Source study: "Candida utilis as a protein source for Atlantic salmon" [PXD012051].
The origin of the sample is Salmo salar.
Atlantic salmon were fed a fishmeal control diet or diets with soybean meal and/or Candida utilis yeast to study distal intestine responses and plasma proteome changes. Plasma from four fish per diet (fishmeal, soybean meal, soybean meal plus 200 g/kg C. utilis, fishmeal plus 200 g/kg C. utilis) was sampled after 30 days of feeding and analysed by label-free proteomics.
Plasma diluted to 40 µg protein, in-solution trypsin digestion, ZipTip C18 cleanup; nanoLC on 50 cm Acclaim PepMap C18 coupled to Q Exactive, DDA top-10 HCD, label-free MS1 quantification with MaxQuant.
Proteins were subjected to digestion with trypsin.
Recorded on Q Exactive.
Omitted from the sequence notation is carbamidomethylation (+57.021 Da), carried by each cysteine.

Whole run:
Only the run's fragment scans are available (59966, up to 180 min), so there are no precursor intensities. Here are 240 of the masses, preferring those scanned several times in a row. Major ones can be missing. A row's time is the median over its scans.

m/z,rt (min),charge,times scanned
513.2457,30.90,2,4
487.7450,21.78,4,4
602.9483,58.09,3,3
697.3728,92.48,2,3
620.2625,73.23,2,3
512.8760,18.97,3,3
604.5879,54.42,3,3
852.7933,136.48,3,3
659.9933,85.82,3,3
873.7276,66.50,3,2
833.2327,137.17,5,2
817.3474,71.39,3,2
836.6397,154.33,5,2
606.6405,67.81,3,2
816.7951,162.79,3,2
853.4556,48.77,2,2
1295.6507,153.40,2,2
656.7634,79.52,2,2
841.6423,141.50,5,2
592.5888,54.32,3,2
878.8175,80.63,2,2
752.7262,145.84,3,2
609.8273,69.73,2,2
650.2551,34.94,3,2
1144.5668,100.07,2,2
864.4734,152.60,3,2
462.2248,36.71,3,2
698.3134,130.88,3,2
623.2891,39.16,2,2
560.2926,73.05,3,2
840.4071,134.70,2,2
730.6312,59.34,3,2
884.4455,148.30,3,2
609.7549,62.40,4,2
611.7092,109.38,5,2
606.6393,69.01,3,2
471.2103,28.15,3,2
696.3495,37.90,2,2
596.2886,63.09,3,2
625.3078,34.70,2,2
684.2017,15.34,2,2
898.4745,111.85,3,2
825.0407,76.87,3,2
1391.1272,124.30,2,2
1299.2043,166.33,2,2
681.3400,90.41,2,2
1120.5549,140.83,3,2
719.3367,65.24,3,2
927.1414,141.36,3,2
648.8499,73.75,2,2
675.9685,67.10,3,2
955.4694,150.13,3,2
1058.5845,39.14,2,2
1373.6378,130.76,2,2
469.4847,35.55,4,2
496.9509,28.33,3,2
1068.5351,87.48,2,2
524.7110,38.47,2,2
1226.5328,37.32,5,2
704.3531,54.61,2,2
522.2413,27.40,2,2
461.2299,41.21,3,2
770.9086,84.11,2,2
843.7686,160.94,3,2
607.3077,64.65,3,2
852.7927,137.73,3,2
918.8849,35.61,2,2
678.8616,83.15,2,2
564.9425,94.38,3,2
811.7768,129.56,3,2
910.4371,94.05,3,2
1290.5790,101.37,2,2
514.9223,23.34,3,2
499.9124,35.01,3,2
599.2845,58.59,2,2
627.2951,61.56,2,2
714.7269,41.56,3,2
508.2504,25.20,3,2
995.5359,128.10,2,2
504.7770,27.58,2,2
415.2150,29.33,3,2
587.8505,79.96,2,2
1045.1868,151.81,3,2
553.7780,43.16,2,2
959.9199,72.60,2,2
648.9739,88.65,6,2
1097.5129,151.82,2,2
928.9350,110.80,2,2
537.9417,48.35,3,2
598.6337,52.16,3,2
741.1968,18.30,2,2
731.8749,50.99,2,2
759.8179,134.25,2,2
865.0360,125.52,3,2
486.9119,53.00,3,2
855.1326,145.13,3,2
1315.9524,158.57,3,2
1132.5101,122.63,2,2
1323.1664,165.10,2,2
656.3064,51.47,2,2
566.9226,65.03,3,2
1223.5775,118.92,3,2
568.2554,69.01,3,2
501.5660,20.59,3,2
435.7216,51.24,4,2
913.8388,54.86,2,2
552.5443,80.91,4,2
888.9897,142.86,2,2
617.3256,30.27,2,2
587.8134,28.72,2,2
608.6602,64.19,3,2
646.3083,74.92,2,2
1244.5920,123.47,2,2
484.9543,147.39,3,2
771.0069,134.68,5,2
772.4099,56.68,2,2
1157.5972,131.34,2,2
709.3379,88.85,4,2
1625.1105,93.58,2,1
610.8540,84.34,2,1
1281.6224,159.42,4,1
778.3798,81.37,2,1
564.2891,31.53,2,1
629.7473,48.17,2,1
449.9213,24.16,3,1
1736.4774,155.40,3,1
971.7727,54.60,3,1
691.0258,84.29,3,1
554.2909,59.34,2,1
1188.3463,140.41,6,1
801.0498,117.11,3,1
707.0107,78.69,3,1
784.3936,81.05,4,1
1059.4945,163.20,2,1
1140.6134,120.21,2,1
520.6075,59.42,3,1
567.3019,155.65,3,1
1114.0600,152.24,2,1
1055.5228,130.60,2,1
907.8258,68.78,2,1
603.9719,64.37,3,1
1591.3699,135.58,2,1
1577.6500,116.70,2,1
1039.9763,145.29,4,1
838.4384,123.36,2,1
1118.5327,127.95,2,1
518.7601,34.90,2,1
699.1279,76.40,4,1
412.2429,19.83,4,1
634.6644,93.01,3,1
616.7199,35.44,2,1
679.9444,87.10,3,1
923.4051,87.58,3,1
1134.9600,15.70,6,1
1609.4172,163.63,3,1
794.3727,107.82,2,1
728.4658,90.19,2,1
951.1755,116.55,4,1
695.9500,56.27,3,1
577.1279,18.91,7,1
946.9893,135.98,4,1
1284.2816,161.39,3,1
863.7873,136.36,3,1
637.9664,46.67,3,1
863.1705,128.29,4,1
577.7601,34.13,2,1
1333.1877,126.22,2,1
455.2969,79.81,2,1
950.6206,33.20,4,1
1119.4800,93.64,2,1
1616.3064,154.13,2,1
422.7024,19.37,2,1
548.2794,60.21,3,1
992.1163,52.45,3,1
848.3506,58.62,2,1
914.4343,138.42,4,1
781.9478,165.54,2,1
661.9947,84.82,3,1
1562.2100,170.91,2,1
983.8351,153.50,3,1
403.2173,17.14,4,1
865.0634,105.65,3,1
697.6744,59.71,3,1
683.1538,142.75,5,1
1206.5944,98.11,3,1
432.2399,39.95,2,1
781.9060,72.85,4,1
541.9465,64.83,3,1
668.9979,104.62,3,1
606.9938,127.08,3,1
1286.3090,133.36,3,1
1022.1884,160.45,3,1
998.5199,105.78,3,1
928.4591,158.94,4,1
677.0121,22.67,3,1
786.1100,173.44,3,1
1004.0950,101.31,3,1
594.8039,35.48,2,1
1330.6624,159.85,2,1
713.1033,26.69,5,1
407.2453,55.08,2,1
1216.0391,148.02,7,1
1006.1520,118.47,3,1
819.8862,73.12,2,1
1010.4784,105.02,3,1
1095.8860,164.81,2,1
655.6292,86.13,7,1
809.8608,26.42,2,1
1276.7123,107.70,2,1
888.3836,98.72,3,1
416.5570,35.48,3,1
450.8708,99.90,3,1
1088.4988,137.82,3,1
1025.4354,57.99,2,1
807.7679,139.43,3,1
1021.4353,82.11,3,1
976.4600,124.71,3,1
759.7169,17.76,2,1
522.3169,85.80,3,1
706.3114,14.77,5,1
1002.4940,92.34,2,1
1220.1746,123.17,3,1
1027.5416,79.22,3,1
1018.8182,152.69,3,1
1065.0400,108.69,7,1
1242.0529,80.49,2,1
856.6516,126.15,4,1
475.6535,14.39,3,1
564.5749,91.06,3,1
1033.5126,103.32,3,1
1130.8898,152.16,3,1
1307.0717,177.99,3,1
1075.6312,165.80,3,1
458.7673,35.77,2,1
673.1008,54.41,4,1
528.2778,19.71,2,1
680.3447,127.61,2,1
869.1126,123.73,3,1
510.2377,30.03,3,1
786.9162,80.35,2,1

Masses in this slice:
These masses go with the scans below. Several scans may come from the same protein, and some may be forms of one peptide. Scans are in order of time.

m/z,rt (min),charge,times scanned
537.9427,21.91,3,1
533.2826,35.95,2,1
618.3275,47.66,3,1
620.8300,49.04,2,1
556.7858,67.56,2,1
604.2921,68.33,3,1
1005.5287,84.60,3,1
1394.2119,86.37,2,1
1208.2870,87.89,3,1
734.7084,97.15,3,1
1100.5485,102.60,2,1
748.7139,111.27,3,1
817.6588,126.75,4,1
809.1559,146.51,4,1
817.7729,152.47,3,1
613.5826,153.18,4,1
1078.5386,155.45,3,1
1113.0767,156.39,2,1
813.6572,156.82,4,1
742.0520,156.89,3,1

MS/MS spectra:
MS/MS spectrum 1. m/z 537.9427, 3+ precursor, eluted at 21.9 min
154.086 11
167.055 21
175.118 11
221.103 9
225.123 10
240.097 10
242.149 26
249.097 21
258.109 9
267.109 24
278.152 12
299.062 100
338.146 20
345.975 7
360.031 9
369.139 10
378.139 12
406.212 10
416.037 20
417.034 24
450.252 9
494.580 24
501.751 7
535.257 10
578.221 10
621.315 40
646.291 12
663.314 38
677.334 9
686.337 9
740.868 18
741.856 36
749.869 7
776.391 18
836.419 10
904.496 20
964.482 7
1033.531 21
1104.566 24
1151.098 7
Peptide: IQEHAEKIQEQMK
Conf.: very high
Annotation: 621.315 (y10++); 663.314 (y5); 242.149 (b2); 1104.566 (y9); 267.109 (EH internal); 1033.531 (y8); 249.097 (EH-H2O internal); 904.496 (y7); 338.146 (EHA internal); 740.868 (y12-H2O++); 776.391 (y6); 278.152 (y2); 646.291 (y5-NH3); 225.123 (b2-NH3); 535.257 (y4); 406.212 (y3); 836.419 (b7); 240.097 (QE-H2O internal); 677.334 (y11-NH3++); 258.109 (QE internal); 749.869 (y12++)

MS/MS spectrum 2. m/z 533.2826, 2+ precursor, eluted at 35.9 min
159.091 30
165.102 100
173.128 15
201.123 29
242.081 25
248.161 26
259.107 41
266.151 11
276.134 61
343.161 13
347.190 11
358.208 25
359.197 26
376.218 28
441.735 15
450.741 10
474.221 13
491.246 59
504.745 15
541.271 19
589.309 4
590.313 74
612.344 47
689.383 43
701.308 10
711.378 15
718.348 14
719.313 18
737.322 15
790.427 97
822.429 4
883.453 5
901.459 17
Peptide: FQTVVDQTK
Conf.: very high
Annotation: 790.427 (y7); 590.313 (y5); 276.134 (b2); 491.246 (y4); 689.383 (y6); 259.107 (b2-NH3); 201.123 (TV internal); 376.218 (y3); 248.161 (y2); 358.208 (y3-H2O); 901.459 (y8-NH3); 173.128 (TV-CO internal); 474.221 (y4-NH3); 343.161 (VDQ internal); 450.741 (y8-H2O++)

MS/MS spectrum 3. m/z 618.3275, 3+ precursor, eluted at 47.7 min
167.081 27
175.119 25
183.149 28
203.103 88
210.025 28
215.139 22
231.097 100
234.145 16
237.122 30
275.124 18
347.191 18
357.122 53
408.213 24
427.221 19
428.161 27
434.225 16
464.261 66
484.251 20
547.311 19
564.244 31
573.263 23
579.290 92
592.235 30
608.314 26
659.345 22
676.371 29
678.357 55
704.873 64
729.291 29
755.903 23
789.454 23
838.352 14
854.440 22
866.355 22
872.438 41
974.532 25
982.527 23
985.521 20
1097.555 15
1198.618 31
Peptide: TEITPLTDKIQEHAEK
Conf.: very high
Annotation: 231.097 (b2); 203.103 (a2); 704.873 (y12++); 982.527 (y8); 854.440 (y7); 484.251 (y4); 427.221 (b4-H2O); 347.191 (y3); 1097.555 (y9)

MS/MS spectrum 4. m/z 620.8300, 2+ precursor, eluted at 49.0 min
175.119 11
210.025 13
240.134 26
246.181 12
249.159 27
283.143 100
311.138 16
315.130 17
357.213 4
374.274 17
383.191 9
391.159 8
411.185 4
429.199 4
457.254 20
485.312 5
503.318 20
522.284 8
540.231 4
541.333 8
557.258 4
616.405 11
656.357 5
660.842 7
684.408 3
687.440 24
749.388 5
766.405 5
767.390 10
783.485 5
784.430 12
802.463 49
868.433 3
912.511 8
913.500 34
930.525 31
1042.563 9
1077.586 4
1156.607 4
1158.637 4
Peptide: YFQDAIEKVK
Conf.: very high
Annotation: 283.143 (a2); 802.463 (y7); 913.500 (y8-NH3); 930.525 (y8); 687.440 (y6); 457.254 (y8-NH3++); 503.318 (y4); 315.130 (QDA internal); 374.274 (y3); 311.138 (b2); 246.181 (y2); 616.405 (y5); 912.511 (y8-H2O); 391.159 (FQD internal); 485.312 (y4-H2O); 429.199 (DAIE internal); 1077.586 (y9); 357.213 (EKV internal)

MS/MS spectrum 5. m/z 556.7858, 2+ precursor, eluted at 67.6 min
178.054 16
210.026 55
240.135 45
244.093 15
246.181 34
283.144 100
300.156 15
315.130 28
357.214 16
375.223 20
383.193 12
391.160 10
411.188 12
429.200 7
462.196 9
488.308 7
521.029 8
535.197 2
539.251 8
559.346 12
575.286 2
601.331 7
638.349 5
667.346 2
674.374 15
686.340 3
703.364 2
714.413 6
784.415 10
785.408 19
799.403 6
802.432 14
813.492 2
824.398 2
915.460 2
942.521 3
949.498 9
Compared with scan 4, this peptide measures about 128.09 Da lighter. Moved by the same mass: that scan's y3 to 246.181 (y2 here), y4 to 375.223 (y3 here), y5 to 488.308 (y4 here), y6 to 559.346 (y5 here), y7 to 674.374 (y6 here).
Peptide: YFQDAIEKV
Conf.: very high
Annotation: 283.144 (a2); 246.181 (y2); 315.130 (QDA internal); 375.223 (y3); 785.408 (y7-NH3); 357.214 (y3-H2O); 300.156 (DAI internal); 244.093 (QD internal); 674.374 (y6); 802.432 (y7); 559.346 (y5); 784.415 (y7-H2O); 391.160 (FQD internal); 949.498 (y8); 462.196 (FQDA internal); 488.308 (y4); 429.200 (DAIE internal)

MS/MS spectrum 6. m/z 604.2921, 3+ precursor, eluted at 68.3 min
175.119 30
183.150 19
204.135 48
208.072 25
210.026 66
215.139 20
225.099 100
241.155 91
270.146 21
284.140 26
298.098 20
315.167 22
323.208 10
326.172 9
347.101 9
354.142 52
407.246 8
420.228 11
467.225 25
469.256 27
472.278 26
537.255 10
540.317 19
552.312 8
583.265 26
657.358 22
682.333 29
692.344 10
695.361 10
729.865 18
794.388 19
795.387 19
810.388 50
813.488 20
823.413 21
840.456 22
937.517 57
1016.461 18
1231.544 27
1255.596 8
Peptide: SHELISQAQGYLEEGK, carrying a sodium ion in place of a proton (+21.982 Da) at an undetermined site
Conf.: low
Annotation: 225.099 (b2); 354.142 (b3); 204.135 (y2); 1231.544 (y11); 467.225 (b4); 315.167 (y3-H2O); 795.387 (b7); 1016.461 (y9)

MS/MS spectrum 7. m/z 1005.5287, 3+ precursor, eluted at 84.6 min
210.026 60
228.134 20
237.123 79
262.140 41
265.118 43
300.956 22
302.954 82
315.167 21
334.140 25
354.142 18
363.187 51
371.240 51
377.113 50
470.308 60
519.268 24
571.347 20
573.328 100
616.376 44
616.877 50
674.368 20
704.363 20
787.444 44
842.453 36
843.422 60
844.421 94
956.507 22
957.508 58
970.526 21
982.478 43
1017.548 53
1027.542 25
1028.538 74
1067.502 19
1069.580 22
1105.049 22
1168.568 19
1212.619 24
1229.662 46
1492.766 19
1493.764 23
Peptide: VKSHELISQAQGYLEEGKTEITPLTDK
Conf.: high
Annotation: 573.328 (y5); 1017.548 (y9); 363.187 (y3); 787.444 (y7); 262.140 (y2); 842.453 (b15++); 1212.619 (b22-H2O++); 315.167 (EGK internal); 674.368 (y6); 354.142 (SHE internal)

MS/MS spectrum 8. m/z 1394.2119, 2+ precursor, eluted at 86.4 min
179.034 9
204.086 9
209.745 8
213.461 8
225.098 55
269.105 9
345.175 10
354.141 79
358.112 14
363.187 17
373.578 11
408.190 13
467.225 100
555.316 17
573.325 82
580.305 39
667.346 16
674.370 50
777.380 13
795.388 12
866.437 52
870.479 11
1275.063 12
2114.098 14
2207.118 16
Compared with scan 7, this peptide measures about 227.16 Da lighter. The peaks in common include scan 7's y3, y5 and y6.
Peptide: SHELISQAQGYLEEGKTEITPLTDK
Conf.: low
Runners-up: SHELISQAQGYLEEGKTQITPLTDK isolated at M+1 (very low)
The evidence is split between these peptides.
Annotation under the best match: 467.225 (b4); 573.325 (y5); 354.141 (b3); 225.098 (b2); 866.437 (b8); 674.370 (y6); 580.305 (b5); 363.187 (y3); 555.316 (y5-H2O); 667.346 (b6); 777.380 (b7-H2O); 345.175 (y3-H2O)

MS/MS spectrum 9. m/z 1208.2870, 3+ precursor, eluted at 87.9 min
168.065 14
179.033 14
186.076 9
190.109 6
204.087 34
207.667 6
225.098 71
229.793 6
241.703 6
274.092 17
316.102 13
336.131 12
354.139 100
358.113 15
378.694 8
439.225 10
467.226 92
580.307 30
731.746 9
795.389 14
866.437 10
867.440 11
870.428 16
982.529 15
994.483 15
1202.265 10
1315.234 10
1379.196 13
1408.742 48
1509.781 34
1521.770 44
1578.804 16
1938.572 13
Peptide: SHELISQAQGYLEEGKTEITPLTDKIQEHAEK
Conf.: moderate
Runners-up: SHELISQAQGYLEEGKTQITPLTDKIQEHAEK isolated at M+1 (very low)
The evidence is split between these peptides.
Annotation under the best match: 354.139 (b3); 467.226 (b4); 225.098 (b2); 1408.742 (y12); 1509.781 (y13); 580.307 (b5); 1578.804 (y28++); 994.483 (b9); 982.529 (y8); 795.389 (b7); 1379.196 (y24++); 336.131 (b3-H2O); 1202.265 (parent-H2O+++); 439.225 (a4); 866.437 (b8)

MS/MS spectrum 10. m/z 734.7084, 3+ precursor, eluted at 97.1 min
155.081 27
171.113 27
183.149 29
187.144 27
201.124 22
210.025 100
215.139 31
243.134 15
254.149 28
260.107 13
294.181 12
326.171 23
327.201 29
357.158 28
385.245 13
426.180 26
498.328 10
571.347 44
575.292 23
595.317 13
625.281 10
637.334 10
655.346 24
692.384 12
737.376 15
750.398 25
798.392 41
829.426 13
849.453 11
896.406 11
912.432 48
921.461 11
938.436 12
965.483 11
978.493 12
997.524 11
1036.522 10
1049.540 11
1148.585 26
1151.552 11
Peptide: QVRPMADNLQAQ(deam)FMPLVDK
Conf.: high
Annotation: 912.432 (b8); 571.347 (y5); 798.392 (b7); 978.493 (y8); 849.453 (y7); 1049.540 (y9); 921.461 (b16++); 637.334 (y11-NH3++)

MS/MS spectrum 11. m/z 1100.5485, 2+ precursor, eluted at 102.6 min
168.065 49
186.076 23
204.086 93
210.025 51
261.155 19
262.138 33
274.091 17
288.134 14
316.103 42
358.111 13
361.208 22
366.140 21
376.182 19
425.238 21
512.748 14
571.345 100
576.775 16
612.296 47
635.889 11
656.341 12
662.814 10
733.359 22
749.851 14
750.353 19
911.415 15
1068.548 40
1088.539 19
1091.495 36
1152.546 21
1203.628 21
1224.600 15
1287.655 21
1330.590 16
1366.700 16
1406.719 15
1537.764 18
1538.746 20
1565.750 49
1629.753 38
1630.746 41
Peptide: (pyro)-QVRPM(ox)ADNLQAQFMPLVDK
Conf.: high
Annotation: 571.345 (y5); 1565.750 (b14-CH4SO); 612.296 (b11++); 1630.746 (b14 isotope); 1068.548 (parent-CH4SO++); 1629.753 (b14); 262.138 (y2); 361.208 (y3); 733.359 (b7-CH4SO); 425.238 (PLVD internal); 1152.546 (b10); 750.353 (b13++ isotope); 576.775 (b10++); 512.748 (b9++); 749.851 (b13++)

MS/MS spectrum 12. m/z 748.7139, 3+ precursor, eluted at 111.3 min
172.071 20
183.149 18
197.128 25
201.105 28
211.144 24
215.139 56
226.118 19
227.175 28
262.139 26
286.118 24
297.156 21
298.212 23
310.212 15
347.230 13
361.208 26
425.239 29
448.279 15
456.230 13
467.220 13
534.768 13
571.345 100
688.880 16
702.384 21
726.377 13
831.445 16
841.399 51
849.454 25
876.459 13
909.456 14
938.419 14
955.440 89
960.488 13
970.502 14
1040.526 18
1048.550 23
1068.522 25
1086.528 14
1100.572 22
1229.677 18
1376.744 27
Against scan 11, the neutral mass is about 44.04 Da heavier. The peaks in common include that scan's y2, y3 and y5. Moved by the same mass, divided by the ion's charge: that scan's b9++ to 534.768.
Peptide: (carb)-QVRPMADNLQAQFMPLVDK
Conf.: high
Annotation: 571.345 (y5); 955.440 (b8); 841.399 (b7); 425.239 (PLVD internal); 262.139 (y2); 361.208 (y3); 1068.522 (b9); 849.454 (y7); 211.144 (PL internal); 1048.550 (y9); 702.384 (y6); 172.071 (b1); 1040.526 (a9); 183.149 (PL-CO internal); 831.445 (y7-H2O); 310.212 (PLV internal); 938.419 (b8-NH3); 909.456 (y16++); 534.768 (b9++); 726.377 (b6); 960.488 (y8-NH3)

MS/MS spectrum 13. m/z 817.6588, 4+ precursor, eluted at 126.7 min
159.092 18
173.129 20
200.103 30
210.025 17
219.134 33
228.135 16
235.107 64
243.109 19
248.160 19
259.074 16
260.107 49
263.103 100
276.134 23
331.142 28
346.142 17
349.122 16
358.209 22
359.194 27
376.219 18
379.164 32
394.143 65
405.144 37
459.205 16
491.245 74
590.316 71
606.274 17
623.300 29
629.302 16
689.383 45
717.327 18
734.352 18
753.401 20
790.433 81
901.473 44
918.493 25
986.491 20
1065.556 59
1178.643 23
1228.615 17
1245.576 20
Against scan 2, this peptide measures about 2202.06 Da heavier. Shared peaks include scan 2's y2, y3, y4, y5, y6 and y7.
Peptide: MQAQFKPLADDLQAQM(ox)EQLFQTVVDQTK
Conf.: very high
Annotation: 790.433 (y7); 491.245 (y4); 590.316 (y5); 1065.556 (y9); 260.107 (b2); 689.383 (y6); 901.473 (y8-NH3); 405.144 (QM(ox)E internal); 200.103 (QA internal); 623.300 (b11++); 331.142 (b3); 359.194 (y3-NH3); 918.493 (y8); 1178.643 (y10); 276.134 (QF internal); 358.209 (y3-H2O); 1245.576 (b11); 248.160 (y2); 376.219 (y3); 606.274 (b5); 459.205 (b4)

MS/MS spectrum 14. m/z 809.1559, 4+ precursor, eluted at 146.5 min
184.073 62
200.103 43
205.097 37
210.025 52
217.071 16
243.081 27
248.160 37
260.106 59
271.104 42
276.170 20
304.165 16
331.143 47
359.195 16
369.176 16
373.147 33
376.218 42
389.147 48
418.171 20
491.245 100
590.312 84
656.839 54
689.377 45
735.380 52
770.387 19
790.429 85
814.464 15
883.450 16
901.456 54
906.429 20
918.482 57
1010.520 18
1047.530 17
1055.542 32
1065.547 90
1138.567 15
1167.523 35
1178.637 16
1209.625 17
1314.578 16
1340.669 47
Peptide: MQAQFKPLADD(-h2o)LQAQMEQLFQTVVDQTK
Conf.: low
Runners-up: MQAQFKPLAD(-h2o)DLQAQMEQLFQTVVDQTK (low)
The peaks do not settle the modification site.
Annotation under the best match: 491.245 (y4); 1065.547 (y9); 790.429 (y7); 590.312 (y5); 260.106 (b2); 918.482 (y8); 901.456 (y8-NH3); 389.147 (QME internal); 1340.669 (b12); 331.143 (b3); 689.377 (y6); 200.103 (QA internal); 376.218 (y3); 248.160 (y2); 243.081 (b2-NH3); 276.170 (FK internal); 770.387 (b14++); 1047.530 (y9-H2O); 883.450 (y15++); 1178.637 (y10); 359.195 (y3-NH3)

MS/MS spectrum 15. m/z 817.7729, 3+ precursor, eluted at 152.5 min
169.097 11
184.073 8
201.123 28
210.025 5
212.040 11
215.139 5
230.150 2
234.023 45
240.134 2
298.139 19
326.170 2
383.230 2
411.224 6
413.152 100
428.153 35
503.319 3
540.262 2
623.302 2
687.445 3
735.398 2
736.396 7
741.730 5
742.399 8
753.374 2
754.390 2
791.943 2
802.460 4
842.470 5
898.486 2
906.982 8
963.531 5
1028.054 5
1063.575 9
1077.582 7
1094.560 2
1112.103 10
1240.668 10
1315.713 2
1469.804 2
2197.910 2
Compared with scan 4, the neutral mass is about 1210.65 Da heavier. Recurring here: that scan's y4, y6, y7 and y9.
Peptide: DIPAEIETLTKYFQDAIEKVK
Conf.: very high
Annotation: 201.123 (a2); 298.139 (PAE internal); 1240.668 (y10); 1112.103 (y19++); 1063.575 (y18++); 906.982 (y15++); 1077.582 (y9); 411.224 (IPAE internal); 842.470 (y14++); 1028.054 (y17++); 741.730 (y19+++); 963.531 (y16++); 802.460 (y7); 687.445 (y6); 503.319 (y4); 898.486 (y15-NH3++); 735.398 (y12++); 1469.804 (y12); 1094.560 (b19-H2O++); 791.943 (y13++); 326.170 (b3); 540.262 (PAEIE internal)

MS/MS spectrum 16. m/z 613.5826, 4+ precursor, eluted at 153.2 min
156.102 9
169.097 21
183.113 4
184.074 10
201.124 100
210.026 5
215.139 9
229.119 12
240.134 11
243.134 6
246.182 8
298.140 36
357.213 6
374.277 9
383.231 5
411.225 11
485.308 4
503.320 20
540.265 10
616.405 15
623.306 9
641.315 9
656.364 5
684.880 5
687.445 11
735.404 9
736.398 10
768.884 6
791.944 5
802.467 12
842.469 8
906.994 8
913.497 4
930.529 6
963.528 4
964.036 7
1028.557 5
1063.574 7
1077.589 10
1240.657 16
The same neutral mass as scan 15, in a different charge state. Shared peaks include that scan's y9, y10, y12++, y13++, y14++, y15++, y16++ and y18++.
Peptide: DIPAEIETLTKYFQDAIEKVK
Conf.: very high
Annotation: 201.124 (a2); 298.140 (PAE internal); 169.097 (PA internal); 503.320 (y4); 1240.657 (y10); 616.405 (y5); 802.467 (y7); 229.119 (b2); 687.445 (y6); 411.225 (IPAE internal); 1077.589 (y9); 540.265 (PAEIE internal); 735.404 (y12++); 641.315 (PAEIET internal); 374.277 (y3); 215.139 (TL internal); 906.994 (y15++); 842.469 (y14++); 246.182 (y2); 1063.574 (y18++); 964.036 (y16++ isotope); 357.213 (EKV internal); 930.529 (y8); 243.134 (EI internal); 684.880 (y11++); 791.944 (y13++); 963.528 (y16++); 913.497 (y8-NH3); 485.308 (y4-H2O)

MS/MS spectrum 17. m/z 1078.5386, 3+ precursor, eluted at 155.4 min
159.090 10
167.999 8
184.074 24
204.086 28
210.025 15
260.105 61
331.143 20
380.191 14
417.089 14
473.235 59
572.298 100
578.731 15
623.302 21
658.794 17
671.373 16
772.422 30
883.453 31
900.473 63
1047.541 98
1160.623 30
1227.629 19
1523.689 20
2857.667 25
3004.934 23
Peptide: MQAQFKPLADDLQAQMEQLFQTVVD(-h2o)QTK
Conf.: very low
Runners-up: MQAQFKPLADDLQAQMEQLFQTVVDQT(-h2o)K (very low)
The peaks do not settle the modification site.
Annotation under the best match: 572.298 (y5); 1047.541 (y9); 900.473 (y8); 260.105 (b2); 473.235 (y4); 883.453 (y8-NH3); 1160.623 (y10); 772.422 (y7); 623.302 (b11++); 331.143 (b3); 671.373 (y6)

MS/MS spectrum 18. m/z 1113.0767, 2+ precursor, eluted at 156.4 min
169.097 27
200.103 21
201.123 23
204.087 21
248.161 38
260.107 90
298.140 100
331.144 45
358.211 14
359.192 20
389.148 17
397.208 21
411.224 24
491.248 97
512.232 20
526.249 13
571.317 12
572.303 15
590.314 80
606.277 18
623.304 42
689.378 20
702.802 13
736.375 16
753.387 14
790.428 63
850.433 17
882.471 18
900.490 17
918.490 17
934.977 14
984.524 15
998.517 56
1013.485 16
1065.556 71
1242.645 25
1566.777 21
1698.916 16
Peptide: DIPAEIETLTKYFQDAIEK isolated at M+1
Conf.: high
Annotation: 298.140 (PAE internal); 1065.556 (b10-H2O); 998.517 (y17++); 1242.645 (y10); 411.224 (IPAE internal); 201.123 (a2); 397.208 (b4); 850.433 (y7); 1698.916 (y14); 1013.485 (y8); 526.249 (b5)

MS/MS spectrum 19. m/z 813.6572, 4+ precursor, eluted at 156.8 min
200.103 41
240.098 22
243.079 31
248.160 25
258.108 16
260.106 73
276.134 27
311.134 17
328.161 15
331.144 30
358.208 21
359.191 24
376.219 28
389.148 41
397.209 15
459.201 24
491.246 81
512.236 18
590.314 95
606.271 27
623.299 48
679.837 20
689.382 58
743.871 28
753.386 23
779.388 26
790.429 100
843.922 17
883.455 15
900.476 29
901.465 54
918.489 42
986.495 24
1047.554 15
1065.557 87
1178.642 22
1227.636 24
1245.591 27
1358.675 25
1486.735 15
Relative to scan 13, the neutral mass is about 16.01 Da lighter. Shared peaks include that scan's y3, y4, y5, y6, y7, y8, y9 and y10.
Peptide: MQAQFKPLADDLQAQMEQLFQTVVDQTK
Conf.: very high
Annotation: 790.429 (y7); 590.314 (y5); 1065.557 (y9); 491.246 (y4); 260.106 (b2); 689.382 (y6); 901.465 (y8-NH3); 623.299 (b11++); 918.489 (y8); 389.148 (QME internal); 200.103 (QA internal); 243.079 (b2-NH3); 331.144 (b3); 900.476 (y8-H2O); 743.871 (b13++); 376.219 (y3); 1245.591 (b11); 606.271 (b5); 276.134 (QF internal); 779.388 (b14++); 1358.675 (b12); 248.160 (y2); 459.201 (b4); 359.191 (y3-NH3); 240.098 (EQ-H2O internal); 1178.642 (y10); 358.208 (y3-H2O); 679.837 (b12++); 512.236 (PLADD internal); 258.108 (EQ internal); 397.209 (PLAD internal); 1047.554 (y9-H2O); 328.161 (QAQ internal); 1486.735 (b13)

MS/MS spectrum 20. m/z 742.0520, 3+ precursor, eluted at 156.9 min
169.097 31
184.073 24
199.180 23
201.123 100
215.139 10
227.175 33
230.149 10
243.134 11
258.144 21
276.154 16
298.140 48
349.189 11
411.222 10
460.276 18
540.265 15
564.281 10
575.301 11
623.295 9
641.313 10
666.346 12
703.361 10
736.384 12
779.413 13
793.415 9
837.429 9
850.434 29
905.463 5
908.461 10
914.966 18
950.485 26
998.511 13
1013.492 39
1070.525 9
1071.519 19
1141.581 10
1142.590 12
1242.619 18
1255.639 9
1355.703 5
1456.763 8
Relative to scan 15, the neutral mass is about 227.16 Da lighter. Moved by the same mass: that scan's y4 to 276.154 (y2 here), y6 to 460.276 (y4 here), y7 to 575.301 (y5 here), y9 to 850.434 (y7 here), y10 to 1013.492 (y8 here).
Peptide: DIPAEIETLTKYFQDAIEK
Conf.: very high
Annotation: 201.123 (a2); 298.140 (PAE internal); 1013.492 (y8); 169.097 (PA internal); 850.434 (y7); 258.144 (y2-H2O); 460.276 (y4); 1242.619 (y10); 276.154 (y2); 540.265 (PAEIE internal); 998.511 (y17++); 1142.590 (y9 isotope); 736.384 (parent-NH3+++); 243.134 (EI internal); 575.301 (y5); 641.313 (PAEIET internal); 1141.581 (y9); 703.361 (y6); 230.149 (TK internal); 411.222 (IPAE internal); 215.139 (TL internal); 793.415 (y13++); 1456.763 (y12); 905.463 (y15-H2O++); 1355.703 (y11)

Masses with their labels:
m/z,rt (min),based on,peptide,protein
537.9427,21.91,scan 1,IQEHAEKIQEQMK,AFP4
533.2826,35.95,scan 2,FQTVVDQTK,AFP4
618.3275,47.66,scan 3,TEITPLTDKIQEHAEK,AFP4
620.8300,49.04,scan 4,YFQDAIEKVK,AFP4
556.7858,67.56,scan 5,YFQDAIEKV,AFP4
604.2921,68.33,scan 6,SHELISQAQGYLEEGK + a sodium ion in place of a proton (+21.982 Da) (site open) (only a guess),"AFP4, if the peptide is right"
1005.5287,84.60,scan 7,VKSHELISQAQGYLEEGKTEITPLTDK,AFP4
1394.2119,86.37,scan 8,SHELISQAQGYLEEGKTEITPLTDK (uncertain),"AFP4, if the peptide is right"
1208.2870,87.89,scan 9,SHELISQAQGYLEEGKTEITPLTDKIQEHAEK (uncertain),"AFP4, if the peptide is right"
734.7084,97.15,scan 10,QVRPMADNLQAQ(deam)FMPLVDK,AFP4
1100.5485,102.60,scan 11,(pyro)-QVRPM(ox)ADNLQAQFMPLVDK,AFP4
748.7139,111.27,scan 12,(carb)-QVRPMADNLQAQFMPLVDK,AFP4
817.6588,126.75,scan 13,MQAQFKPLADDLQAQM(ox)EQLFQTVVDQTK,AFP4
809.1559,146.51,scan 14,MQAQFKPLADD(-h2o)LQAQMEQLFQTVVDQTK (site uncertain),AFP4
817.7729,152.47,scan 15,DIPAEIETLTKYFQDAIEKVK,AFP4
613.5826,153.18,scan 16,DIPAEIETLTKYFQDAIEKVK,AFP4
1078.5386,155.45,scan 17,MQAQFKPLADDLQAQMEQLFQTVVD(-h2o)QTK (only a guess),"AFP4, if the peptide is right"
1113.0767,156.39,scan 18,DIPAEIETLTKYFQDAIEK isolated at M+1,AFP4
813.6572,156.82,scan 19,MQAQFKPLADDLQAQMEQLFQTVVDQTK,AFP4
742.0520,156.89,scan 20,DIPAEIETLTKYFQDAIEK,AFP4

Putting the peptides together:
- Scans 1, 2, 3, 4, 5, 7, 10, 11, 12, 13, 14, 15, 16, 18, 19 and 20: 10 peptides of Type-4 ice-structuring protein LS-12 (AFP4, B9EPP5). These scans cover residues 26-84 and 93-139 of its 145 residues. Scans 6, 8, 9 and 17 may belong here too.